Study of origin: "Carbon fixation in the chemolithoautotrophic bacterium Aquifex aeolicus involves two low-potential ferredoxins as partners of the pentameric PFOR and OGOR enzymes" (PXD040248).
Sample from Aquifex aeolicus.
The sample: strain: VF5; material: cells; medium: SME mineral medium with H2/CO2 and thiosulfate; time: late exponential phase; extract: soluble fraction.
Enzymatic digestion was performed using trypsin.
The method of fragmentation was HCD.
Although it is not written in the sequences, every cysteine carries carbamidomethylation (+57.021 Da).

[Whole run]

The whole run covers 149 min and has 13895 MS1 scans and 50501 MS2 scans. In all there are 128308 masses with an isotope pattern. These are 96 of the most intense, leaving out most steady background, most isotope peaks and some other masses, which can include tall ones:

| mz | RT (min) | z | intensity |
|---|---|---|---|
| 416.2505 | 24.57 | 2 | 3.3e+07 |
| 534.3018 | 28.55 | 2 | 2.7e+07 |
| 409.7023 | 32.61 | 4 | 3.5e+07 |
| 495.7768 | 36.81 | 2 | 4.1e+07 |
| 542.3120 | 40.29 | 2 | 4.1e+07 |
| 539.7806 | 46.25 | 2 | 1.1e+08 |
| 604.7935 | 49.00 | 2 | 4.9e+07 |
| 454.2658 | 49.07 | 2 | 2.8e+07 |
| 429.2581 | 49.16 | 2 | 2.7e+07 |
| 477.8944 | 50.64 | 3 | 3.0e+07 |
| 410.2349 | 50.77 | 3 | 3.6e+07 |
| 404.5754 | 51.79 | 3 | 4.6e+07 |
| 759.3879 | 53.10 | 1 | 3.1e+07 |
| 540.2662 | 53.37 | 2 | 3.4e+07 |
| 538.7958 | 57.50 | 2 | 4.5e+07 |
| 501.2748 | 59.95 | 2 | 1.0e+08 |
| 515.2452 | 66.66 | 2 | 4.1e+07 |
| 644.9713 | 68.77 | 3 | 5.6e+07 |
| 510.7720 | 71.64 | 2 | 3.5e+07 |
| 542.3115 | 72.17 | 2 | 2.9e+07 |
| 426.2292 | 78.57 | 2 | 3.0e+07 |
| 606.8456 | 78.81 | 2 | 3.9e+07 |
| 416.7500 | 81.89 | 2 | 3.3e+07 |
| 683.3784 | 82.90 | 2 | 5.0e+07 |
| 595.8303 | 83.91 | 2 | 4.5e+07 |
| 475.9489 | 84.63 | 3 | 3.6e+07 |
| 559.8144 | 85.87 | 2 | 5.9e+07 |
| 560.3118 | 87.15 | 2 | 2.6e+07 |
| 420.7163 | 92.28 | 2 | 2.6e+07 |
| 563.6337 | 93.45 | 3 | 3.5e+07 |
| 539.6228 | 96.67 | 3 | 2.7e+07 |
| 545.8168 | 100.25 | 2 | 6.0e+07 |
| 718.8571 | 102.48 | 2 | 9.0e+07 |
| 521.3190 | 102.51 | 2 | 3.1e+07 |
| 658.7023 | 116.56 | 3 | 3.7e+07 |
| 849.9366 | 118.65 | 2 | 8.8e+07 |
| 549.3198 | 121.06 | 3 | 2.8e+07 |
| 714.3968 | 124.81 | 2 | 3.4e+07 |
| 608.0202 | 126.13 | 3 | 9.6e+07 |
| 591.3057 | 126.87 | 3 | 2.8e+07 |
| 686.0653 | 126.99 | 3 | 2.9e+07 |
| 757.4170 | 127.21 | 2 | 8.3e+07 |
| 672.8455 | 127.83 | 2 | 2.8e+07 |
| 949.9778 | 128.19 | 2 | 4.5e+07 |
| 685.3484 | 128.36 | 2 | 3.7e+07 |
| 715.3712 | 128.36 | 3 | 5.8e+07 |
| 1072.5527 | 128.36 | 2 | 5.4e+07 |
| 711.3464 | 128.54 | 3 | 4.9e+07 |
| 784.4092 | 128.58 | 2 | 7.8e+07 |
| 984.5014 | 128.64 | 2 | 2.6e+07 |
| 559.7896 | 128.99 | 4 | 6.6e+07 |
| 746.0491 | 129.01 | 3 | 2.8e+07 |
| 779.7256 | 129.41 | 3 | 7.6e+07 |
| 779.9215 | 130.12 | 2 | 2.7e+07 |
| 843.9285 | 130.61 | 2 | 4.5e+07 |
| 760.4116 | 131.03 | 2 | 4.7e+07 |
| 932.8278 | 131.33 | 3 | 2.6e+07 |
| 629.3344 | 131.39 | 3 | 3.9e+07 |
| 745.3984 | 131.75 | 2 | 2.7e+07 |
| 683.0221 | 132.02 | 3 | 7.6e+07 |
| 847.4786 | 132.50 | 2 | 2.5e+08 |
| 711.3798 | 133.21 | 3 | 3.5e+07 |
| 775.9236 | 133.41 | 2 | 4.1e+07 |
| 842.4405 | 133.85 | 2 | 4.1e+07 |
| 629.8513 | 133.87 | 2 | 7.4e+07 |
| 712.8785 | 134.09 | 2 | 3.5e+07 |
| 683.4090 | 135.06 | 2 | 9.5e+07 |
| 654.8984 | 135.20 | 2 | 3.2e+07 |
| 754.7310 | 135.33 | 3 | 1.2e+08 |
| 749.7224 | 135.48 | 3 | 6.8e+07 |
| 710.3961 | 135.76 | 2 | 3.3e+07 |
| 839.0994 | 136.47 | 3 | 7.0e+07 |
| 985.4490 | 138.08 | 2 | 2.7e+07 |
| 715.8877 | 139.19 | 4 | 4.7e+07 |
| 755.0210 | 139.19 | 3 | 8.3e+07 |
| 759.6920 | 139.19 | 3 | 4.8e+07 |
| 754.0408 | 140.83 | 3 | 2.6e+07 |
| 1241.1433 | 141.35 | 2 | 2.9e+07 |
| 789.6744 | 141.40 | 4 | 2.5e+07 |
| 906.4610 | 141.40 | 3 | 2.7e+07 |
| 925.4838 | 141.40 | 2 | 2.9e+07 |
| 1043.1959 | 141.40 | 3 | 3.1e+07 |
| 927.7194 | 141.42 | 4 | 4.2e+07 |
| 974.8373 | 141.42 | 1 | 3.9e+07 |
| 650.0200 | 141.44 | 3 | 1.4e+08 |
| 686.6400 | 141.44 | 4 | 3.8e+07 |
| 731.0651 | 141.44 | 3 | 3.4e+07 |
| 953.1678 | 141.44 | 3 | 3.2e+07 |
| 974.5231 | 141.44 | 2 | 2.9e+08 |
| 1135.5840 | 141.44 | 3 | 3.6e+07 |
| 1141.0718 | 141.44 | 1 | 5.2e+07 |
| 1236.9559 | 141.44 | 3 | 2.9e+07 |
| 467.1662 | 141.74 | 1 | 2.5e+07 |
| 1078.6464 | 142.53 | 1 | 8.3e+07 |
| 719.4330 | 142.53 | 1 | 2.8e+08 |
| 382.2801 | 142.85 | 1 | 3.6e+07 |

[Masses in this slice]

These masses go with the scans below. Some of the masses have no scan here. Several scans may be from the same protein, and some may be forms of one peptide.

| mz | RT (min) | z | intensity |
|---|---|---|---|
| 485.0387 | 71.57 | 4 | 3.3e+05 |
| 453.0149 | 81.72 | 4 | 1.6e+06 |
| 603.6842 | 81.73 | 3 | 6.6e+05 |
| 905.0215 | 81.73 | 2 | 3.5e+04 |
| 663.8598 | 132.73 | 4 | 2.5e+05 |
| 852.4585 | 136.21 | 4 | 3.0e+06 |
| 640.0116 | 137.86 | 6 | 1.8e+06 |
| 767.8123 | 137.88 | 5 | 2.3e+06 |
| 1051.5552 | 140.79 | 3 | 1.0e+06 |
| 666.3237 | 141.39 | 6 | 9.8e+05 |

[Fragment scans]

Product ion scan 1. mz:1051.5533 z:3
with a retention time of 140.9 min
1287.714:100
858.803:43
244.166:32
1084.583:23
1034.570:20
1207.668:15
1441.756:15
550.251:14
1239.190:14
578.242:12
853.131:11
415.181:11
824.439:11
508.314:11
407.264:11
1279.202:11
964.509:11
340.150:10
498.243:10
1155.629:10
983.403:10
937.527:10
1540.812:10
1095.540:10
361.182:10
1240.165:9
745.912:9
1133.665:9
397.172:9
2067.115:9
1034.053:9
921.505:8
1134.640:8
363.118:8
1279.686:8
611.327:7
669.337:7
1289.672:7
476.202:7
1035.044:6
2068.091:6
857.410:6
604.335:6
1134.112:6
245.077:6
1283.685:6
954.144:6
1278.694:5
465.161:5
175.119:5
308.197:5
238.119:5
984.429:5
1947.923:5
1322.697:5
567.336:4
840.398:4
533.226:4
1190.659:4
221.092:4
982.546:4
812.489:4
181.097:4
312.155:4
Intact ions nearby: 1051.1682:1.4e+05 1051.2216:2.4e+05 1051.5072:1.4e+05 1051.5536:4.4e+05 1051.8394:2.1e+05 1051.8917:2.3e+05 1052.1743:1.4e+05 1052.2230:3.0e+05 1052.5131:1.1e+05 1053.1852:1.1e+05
Annotation:
175.119 y1 +R
361.182 y3 +GE
181.097 y3^2
498.243 y4 +H
611.327 y5 +L
824.439 y7 +NV
937.527 y8 +L
1084.583 y9 +F
1155.629 y10 +A
1283.685 y11 +Q
1441.756 y13 +GT
1540.812 y14 +V
2067.115 y19
1034.053 y19^2
1134.112 y21^2 +VT
1190.659 y22^2 +L
1239.190 y23^2 +P
1287.714 y24^2 +P
245.077 b2 +ED
415.181 b4 +LG
578.242 b5 +Y
2068.091 b20
1278.694 y24-18^2
1279.202 y24-17^2
340.150 b3-18
397.172 b4-18
550.251 a5
221.092 internal GY
308.197 internal PPL
407.264 internal PPLV
508.314 internal PPLVT
Top hit: EDLGYPPLVTPTSQIVGTQAFLNVLHGER picked at isotope +1
Confidence: 99%

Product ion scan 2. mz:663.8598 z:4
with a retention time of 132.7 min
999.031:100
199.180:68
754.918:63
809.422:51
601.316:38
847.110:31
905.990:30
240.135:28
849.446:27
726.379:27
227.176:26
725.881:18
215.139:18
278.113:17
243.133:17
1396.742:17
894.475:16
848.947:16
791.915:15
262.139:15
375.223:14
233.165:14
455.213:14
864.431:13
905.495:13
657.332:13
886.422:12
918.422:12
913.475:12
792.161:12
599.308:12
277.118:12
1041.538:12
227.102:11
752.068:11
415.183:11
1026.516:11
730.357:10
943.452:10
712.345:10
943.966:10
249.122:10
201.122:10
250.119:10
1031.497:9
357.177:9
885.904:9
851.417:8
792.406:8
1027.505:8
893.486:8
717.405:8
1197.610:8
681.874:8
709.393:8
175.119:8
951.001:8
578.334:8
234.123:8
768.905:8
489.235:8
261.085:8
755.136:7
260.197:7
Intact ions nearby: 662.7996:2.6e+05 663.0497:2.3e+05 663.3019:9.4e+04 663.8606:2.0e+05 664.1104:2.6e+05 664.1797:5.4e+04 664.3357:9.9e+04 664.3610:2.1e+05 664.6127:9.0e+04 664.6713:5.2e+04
Annotation:
262.139 y2 +DK
375.223 y3 +L
601.316 y5 +PE
730.357 y6 +E
754.918 y13^2
999.031 y17^2
752.068 y19^3 +EK
809.422 y21^3 +GD
847.110 y22^3 +L
227.176 b2 +IL
848.947 b15^2
905.495 b16^2 +L
712.345 y6-18
1396.742 b12-17
199.180 a2
215.139 internal LE-28
227.102 internal EP
243.133 internal LE
415.183 internal LGDE
455.213 internal PELD
489.235 internal PIYD
849.446 b15^2 isotope
Top hit: ILGDEKPIYDIRPADLLEPELDK
Confidence: 99%

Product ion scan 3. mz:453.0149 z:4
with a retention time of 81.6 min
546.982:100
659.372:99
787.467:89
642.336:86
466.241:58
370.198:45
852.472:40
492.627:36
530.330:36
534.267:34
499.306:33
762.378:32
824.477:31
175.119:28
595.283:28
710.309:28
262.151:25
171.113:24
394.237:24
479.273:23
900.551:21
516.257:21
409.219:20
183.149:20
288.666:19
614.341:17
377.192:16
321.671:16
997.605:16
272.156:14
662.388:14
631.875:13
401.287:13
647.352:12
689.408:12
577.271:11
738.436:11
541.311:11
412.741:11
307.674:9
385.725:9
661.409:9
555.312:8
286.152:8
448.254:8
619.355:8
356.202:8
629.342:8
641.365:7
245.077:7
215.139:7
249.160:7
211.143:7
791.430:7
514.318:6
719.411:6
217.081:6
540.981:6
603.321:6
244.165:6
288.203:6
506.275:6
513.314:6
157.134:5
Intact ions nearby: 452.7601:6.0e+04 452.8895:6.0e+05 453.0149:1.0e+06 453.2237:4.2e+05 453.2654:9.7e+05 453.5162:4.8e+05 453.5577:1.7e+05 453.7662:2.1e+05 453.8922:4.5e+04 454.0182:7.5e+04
Annotation:
175.119 y1 +R
288.203 y2 +I
401.287 y3 +I
530.330 y4 +E
659.372 y5 +E
787.467 y6 +K
394.237 y6^2
900.551 y7 +I
997.605 y8 +P
499.306 y8^2
631.875 y11^2 +PPA
738.436 y13^2 +GR
492.627 y13^3
546.982 y14^3 +Y
171.113 b2 +GL
641.365 y5-18
385.725 y6-17^2
183.149 internal PI-28
211.143 internal PI
377.192 internal YGR
Top hit: GLYGRPPAPIKEEIIR
Confidence: 99%
Looks chimeric with: ERFTLDEGFSR/3 at m/z 452.89, with y2 262.151, b2 286.152, y3 409.219, y4 466.241, b4 534.267, y5 595.283, b5 647.352, y6 710.309, b6 762.378

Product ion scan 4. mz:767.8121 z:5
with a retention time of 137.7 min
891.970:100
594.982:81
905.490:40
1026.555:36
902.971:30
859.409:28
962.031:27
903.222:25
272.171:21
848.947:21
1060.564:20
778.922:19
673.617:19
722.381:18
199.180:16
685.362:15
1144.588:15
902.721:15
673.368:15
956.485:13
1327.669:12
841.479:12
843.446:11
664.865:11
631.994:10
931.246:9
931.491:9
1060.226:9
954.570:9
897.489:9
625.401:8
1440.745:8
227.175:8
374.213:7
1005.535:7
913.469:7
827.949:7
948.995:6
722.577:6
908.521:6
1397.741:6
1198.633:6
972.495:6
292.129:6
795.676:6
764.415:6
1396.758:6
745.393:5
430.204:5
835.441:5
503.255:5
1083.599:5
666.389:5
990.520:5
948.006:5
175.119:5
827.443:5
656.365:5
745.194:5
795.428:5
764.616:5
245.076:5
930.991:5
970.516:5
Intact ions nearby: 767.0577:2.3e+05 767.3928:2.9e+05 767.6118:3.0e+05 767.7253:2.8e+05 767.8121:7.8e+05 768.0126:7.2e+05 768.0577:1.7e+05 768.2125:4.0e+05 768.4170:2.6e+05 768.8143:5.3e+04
Annotation:
175.119 y1 +R
374.213 y4 +AGA
503.255 y5 +E
664.865 y12^2
722.381 y13^2 +D
778.922 y14^2 +L
843.446 y15^2 +E
891.970 y16^2 +P
594.982 y16^3
956.485 y17^2 +E
897.489 y24^3
1060.226 y28^3
227.175 b2 +IL
656.365 b6
1144.588 b10
848.947 b15^2
905.490 b16^2 +L
962.031 b17^2 +L
1026.555 b18^2 +E
1060.564 y19-18^2
1396.758 b12-17
199.180 a2
245.076 internal DE
Top hit: ILGDEKPIYDIRPADLLEPELDKIRDEAIEAGAR picked at isotope +1
Confidence: 90%

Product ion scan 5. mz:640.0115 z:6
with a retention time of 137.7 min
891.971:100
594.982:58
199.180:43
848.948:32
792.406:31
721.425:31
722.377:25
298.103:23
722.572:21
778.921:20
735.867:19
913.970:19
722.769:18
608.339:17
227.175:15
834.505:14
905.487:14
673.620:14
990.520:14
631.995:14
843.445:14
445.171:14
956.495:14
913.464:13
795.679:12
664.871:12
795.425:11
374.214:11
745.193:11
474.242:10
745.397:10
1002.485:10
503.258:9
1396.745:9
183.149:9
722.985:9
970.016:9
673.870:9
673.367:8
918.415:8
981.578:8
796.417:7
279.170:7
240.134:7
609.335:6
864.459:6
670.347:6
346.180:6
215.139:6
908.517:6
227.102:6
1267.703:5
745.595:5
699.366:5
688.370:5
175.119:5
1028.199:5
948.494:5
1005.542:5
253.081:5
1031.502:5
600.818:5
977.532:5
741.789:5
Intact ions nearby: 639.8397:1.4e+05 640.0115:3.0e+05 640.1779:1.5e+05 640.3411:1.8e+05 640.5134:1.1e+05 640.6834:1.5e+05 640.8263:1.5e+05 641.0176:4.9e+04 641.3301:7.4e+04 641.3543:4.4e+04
Annotation:
175.119 y1 +R
374.214 y4 +AGA
503.258 y5 +E
600.818 y11^2
664.871 y12^2 +K
722.377 y13^2 +D
778.921 y14^2 +L
843.445 y15^2 +E
891.971 y16^2 +P
594.982 y16^3
956.495 y17^2 +E
227.175 b2 +IL
848.948 b15^2
905.487 b16^2 +L
670.347 y7-17
1396.745 b12-17
199.180 a2
227.102 internal EP
Top hit: ILGDEKPIYDIRPADLLEPELDKIRDEAIEAGAR picked at isotope +1
Confidence: 90%

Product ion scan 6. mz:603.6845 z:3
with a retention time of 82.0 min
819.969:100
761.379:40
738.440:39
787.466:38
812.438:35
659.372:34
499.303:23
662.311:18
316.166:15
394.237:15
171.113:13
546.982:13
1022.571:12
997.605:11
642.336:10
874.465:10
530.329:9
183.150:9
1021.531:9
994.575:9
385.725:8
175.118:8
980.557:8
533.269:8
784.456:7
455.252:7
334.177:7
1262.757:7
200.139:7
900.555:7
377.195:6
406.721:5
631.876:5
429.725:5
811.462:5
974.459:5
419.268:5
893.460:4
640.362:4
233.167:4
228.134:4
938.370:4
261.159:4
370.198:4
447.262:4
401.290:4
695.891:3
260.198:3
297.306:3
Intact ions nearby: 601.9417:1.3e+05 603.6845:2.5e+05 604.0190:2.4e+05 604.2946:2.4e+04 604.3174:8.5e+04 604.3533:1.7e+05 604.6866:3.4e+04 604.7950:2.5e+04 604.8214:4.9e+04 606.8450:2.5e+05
The same neutral mass as scan 3, at another charge and at about the same time. Recurring here: that scan's y6, y6^2, y7, y8, y8^2, y11^2, y13^2 and y14^3.
Annotation:
175.118 y1 +R
401.290 y3 +II
530.329 y4 +E
659.372 y5 +E
787.466 y6 +K
394.237 y6^2
900.555 y7 +I
997.605 y8 +P
499.303 y8^2
1262.757 y11 +PPA
631.876 y11^2
738.440 y13^2 +GR
819.969 y14^2 +Y
546.982 y14^3
171.113 b2 +GL
334.177 b3 +Y
812.438 b8
406.721 b8^2
455.252 b9^2 +P
1022.571 b10 +I
640.362 b12^2 +KE
642.336 y5-17
385.725 y6-17^2
811.462 y14-17^2
316.166 b3-18
377.195 internal YGR
Top hit: GLYGRPPAPIKEEIIR
Confidence: 99%
Looks chimeric with: VSFIVETGEAR/2 at m/z 604.32, with b4 447.262, y5 533.269, y6 662.311, y7 761.379, y8 874.465, y9 1021.531

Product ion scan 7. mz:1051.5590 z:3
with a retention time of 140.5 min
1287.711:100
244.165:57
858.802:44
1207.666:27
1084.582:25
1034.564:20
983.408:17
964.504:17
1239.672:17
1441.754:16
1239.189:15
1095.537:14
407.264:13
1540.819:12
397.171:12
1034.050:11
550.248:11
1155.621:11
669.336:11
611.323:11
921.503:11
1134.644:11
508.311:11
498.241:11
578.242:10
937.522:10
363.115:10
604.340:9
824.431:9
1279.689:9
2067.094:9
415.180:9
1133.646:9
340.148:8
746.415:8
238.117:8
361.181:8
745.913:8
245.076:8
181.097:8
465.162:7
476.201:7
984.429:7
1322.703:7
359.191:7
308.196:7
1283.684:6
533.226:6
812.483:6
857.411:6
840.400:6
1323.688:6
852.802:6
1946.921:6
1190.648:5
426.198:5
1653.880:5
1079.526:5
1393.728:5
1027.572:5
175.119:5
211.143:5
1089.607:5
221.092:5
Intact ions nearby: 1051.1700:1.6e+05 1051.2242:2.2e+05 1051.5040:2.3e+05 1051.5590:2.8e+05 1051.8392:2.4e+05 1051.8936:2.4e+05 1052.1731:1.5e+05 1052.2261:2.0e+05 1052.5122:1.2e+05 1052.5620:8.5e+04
Annotation:
175.119 y1 +R
361.181 y3 +GE
181.097 y3^2
498.241 y4 +H
611.323 y5 +L
824.431 y7 +NV
937.522 y8 +L
1084.582 y9 +F
1155.621 y10 +A
1283.684 y11 +Q
1441.754 y13 +GT
1540.819 y14 +V
1653.880 y15 +I
2067.094 y19
1034.050 y19^2
1190.648 y22^2 +LVT
1239.189 y23^2 +P
1287.711 y24^2 +P
245.076 b2 +ED
415.180 b4 +LG
578.242 b5 +Y
340.148 b3-18
397.171 b4-18
550.248 a5
211.143 internal PL
221.092 internal GY
308.196 internal PPL
407.264 internal PPLV
508.311 internal PPLVT
Top hit: EDLGYPPLVTPTSQIVGTQAFLNVLHGER picked at isotope +1
Confidence: 90%

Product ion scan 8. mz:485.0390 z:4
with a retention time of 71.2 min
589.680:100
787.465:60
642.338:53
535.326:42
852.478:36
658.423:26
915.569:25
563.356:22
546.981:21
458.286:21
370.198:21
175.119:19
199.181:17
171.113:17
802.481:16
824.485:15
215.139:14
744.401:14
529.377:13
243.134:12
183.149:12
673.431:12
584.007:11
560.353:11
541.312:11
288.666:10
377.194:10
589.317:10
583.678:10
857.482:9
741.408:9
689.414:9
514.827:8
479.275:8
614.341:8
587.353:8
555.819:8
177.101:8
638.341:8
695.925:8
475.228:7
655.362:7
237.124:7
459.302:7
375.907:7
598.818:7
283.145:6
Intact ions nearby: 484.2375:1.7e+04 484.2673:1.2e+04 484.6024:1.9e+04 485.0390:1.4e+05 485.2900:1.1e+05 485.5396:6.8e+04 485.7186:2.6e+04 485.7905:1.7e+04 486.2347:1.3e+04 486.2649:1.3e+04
Relative to scan 6, the neutral mass is about 128.10 Da heavier. Shared peaks include that scan's b2. Moved by the same mass, divided by the ion's charge: that scan's y3 to 529.377 (y4 here), y4 to 658.423 (y5 here), y5 to 787.465 (y6 here), y6 to 915.569 (y7 here), y6^2 to 458.286 (y7^2 here).
Annotation:
529.377 y4
658.423 y5 +E
787.465 y6 +E
915.569 y7 +K
458.286 y7^2
514.827 y8^2 +I
563.356 y9^2 +P
375.907 y9^3
695.925 y12^2 +PPA
802.481 y14^2 +GR
535.326 y14^3
589.680 y15^3 +Y
171.113 b2 +GL
741.408 b7
215.139 internal EI-28
243.134 internal EI
377.194 internal YGR
Top hit: GLYGRPPAPIKEEIIRK
Confidence: 99%

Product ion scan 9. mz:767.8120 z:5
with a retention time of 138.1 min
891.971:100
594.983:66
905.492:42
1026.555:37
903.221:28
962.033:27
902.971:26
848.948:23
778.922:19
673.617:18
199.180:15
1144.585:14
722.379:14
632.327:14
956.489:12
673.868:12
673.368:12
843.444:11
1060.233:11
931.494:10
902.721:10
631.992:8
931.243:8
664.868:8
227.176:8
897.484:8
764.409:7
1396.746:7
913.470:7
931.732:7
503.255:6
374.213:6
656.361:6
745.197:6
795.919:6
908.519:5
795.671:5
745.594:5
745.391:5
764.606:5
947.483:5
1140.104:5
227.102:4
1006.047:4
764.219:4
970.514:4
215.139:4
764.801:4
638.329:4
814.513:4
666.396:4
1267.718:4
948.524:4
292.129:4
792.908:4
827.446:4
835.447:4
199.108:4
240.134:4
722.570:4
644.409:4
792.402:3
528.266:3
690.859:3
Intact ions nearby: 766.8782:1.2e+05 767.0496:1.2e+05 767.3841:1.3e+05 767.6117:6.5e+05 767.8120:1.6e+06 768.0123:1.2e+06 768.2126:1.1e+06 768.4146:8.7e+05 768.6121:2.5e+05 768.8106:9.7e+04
Annotation:
374.213 y4
503.255 y5 +E
664.868 y12^2
722.379 y13^2 +D
778.922 y14^2 +L
843.444 y15^2 +E
891.971 y16^2 +P
594.983 y16^3
956.489 y17^2 +E
897.484 y24^3
1060.233 y28^3
227.176 b2 +IL
528.266 b5 +GDE
656.361 b6 +K
1144.585 b10
848.948 b15^2
905.492 b16^2 +L
962.033 b17^2 +L
1026.555 b18^2 +E
947.483 y17-18^2
1396.746 b12-17
199.180 a2
199.108 internal EP-28
227.102 internal EP
Top hit: ILGDEKPIYDIRPADLLEPELDKIRDEAIEAGAR picked at isotope +1
Confidence: 90%

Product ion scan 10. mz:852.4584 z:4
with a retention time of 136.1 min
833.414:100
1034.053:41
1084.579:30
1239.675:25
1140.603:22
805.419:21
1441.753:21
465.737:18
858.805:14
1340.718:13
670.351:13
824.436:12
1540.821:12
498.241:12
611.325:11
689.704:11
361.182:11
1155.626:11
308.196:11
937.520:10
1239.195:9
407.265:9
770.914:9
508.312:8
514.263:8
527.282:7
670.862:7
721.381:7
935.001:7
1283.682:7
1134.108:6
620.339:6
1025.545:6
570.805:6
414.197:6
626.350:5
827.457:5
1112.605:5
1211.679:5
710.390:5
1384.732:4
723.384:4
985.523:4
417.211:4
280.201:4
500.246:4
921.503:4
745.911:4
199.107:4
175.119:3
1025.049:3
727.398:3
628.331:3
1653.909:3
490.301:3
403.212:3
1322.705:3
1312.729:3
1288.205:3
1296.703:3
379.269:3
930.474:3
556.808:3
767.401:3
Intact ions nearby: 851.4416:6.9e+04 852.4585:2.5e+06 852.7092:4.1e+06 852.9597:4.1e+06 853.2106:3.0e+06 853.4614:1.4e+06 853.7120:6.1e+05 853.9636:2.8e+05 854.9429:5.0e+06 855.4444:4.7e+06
Annotation:
175.119 y1 +R
361.182 y3 +GE
498.241 y4 +H
611.325 y5 +L
710.390 y6 +V
824.436 y7 +N
937.520 y8 +L
1084.579 y9 +F
1155.626 y10 +A
1283.682 y11 +Q
1384.732 y12 +T
1441.753 y13 +G
721.381 y13^2
1540.821 y14 +V
770.914 y14^2
1653.909 y15 +I
827.457 y15^2
935.001 y17^2 +SQ
985.523 y18^2 +T
1034.053 y19^2 +P
689.704 y19^3
723.384 y20^3 +T
1134.108 y21^2 +V
858.805 y24^3 +PPL
500.246 b4
670.351 b6 +LG
833.414 b7 +Y
417.211 b7^2
930.474 b8 +P
465.737 b8^2
514.263 b9^2 +P
1140.603 b10 +L
570.805 b10^2
1239.675 b11 +V
620.339 b11^2
1340.718 b12 +T
670.862 b12^2
1025.049 y19-18^2
1025.545 y19-17^2
1322.705 b12-18
805.419 a7
1112.605 a10
1211.679 a11
1312.729 a12
199.107 internal TP
308.196 internal PPL
407.265 internal PPLV
414.197 internal PTSQ
508.312 internal PPLVT
527.282 internal PTSQI
626.350 internal PTSQIV
Top hit: VREDLGYPPLVTPTSQIVGTQAFLNVLHGER
Confidence: 99%

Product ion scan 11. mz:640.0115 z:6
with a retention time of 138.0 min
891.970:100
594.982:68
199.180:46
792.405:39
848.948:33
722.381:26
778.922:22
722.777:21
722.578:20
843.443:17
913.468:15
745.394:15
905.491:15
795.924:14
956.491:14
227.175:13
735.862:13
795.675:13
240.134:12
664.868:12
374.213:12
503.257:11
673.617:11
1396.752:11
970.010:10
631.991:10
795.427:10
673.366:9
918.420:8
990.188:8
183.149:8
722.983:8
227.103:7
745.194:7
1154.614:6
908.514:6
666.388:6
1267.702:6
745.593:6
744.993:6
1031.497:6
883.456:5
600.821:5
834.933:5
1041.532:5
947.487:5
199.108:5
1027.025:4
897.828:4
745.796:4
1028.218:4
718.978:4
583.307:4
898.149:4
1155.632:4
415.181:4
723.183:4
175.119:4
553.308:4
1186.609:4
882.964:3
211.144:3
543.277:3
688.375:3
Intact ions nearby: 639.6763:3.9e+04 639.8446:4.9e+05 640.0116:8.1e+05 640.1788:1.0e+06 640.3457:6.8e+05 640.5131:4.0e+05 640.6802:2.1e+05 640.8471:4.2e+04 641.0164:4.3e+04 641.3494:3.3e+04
Annotation:
175.119 y1 +R
374.213 y4 +AGA
503.257 y5 +E
600.821 y11^2
664.868 y12^2 +K
722.381 y13^2 +D
778.922 y14^2 +L
843.443 y15^2 +E
891.970 y16^2 +P
594.982 y16^3
956.491 y17^2 +E
990.188 y26^3
227.175 b2 +IL
848.948 b15^2
905.491 b16^2 +L
834.933 y15-17^2
882.964 y16-18^2
883.456 y16-17^2
947.487 y17-18^2
1396.752 b12-17
199.180 a2
183.149 internal PI-28
199.108 internal EP-28
211.144 internal PI
227.103 internal EP
415.181 internal LGDE
583.307 internal PELDK
Top hit: ILGDEKPIYDIRPADLLEPELDKIRDEAIEAGAR picked at isotope +1
Confidence: 90%

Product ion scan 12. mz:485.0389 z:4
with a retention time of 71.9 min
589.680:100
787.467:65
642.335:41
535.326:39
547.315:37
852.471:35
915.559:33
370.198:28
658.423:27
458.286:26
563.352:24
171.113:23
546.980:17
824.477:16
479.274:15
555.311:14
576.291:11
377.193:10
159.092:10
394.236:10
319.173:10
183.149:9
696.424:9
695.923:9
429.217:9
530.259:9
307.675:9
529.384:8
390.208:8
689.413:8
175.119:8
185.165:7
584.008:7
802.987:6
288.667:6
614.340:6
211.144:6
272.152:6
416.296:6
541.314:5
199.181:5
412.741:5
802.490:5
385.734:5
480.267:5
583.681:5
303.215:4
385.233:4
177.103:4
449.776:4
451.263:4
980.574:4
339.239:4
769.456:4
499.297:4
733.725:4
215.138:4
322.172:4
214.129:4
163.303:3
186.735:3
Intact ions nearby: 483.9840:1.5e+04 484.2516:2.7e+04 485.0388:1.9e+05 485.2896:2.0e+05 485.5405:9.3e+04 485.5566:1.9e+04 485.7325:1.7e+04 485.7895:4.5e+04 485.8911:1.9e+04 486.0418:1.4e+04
The same precursor as scan 8. Recurring here: scan 8's y6, y7, y7^2, y9^2, y12^2, y14^2, y14^3 and y15^3.
Annotation:
303.215 y2 +RK
416.296 y3 +I
529.384 y4 +I
658.423 y5 +E
787.467 y6 +E
394.236 y6^2
915.559 y7 +K
458.286 y7^2
563.352 y9^2 +PI
695.923 y12^2 +PPA
802.490 y14^2 +GR
535.326 y14^3
589.680 y15^3 +Y
171.113 b2 +GL
769.456 y6-18
385.233 y6-18^2
449.776 y7-17^2
183.149 internal PI-28
211.144 internal PI
214.129 internal GR
339.239 internal PIK
377.193 internal YGR
696.424 y12^2 isotope
802.987 y14^2 isotope
Top hit: GLYGRPPAPIKEEIIRK
Confidence: 99%

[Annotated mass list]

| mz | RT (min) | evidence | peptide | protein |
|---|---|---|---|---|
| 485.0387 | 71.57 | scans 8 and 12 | GLYGRPPAPIKEEIIRK | oadA |
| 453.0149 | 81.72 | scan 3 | GLYGRPPAPIKEEIIR | oadA |
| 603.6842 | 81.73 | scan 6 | GLYGRPPAPIKEEIIR | oadA |
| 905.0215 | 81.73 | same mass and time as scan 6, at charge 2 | GLYGRPPAPIKEEIIR | oadA |
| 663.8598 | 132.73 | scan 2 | ILGDEKPIYDIRPADLLEPELDK | oadA |
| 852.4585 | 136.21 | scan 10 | VREDLGYPPLVTPTSQIVGTQAFLNVLHGER | oadA |
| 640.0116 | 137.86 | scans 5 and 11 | ILGDEKPIYDIRPADLLEPELDKIRDEAIEAGAR picked at isotope +1 | oadA |
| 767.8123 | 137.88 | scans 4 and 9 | ILGDEKPIYDIRPADLLEPELDKIRDEAIEAGAR picked at isotope +1 | oadA |
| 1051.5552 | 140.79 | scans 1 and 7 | EDLGYPPLVTPTSQIVGTQAFLNVLHGER picked at isotope +1 | oadA |
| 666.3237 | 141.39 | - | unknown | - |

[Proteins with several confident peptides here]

- Scans 1, 2, 3, 4, 5, 6, 7, 8, 9, 10, 11 and 12: 6 peptides of Oxaloacetate decarboxylase alpha chain (oadA, O67544). These scans cover residues 328-358 and 372-422 of its 620 residues.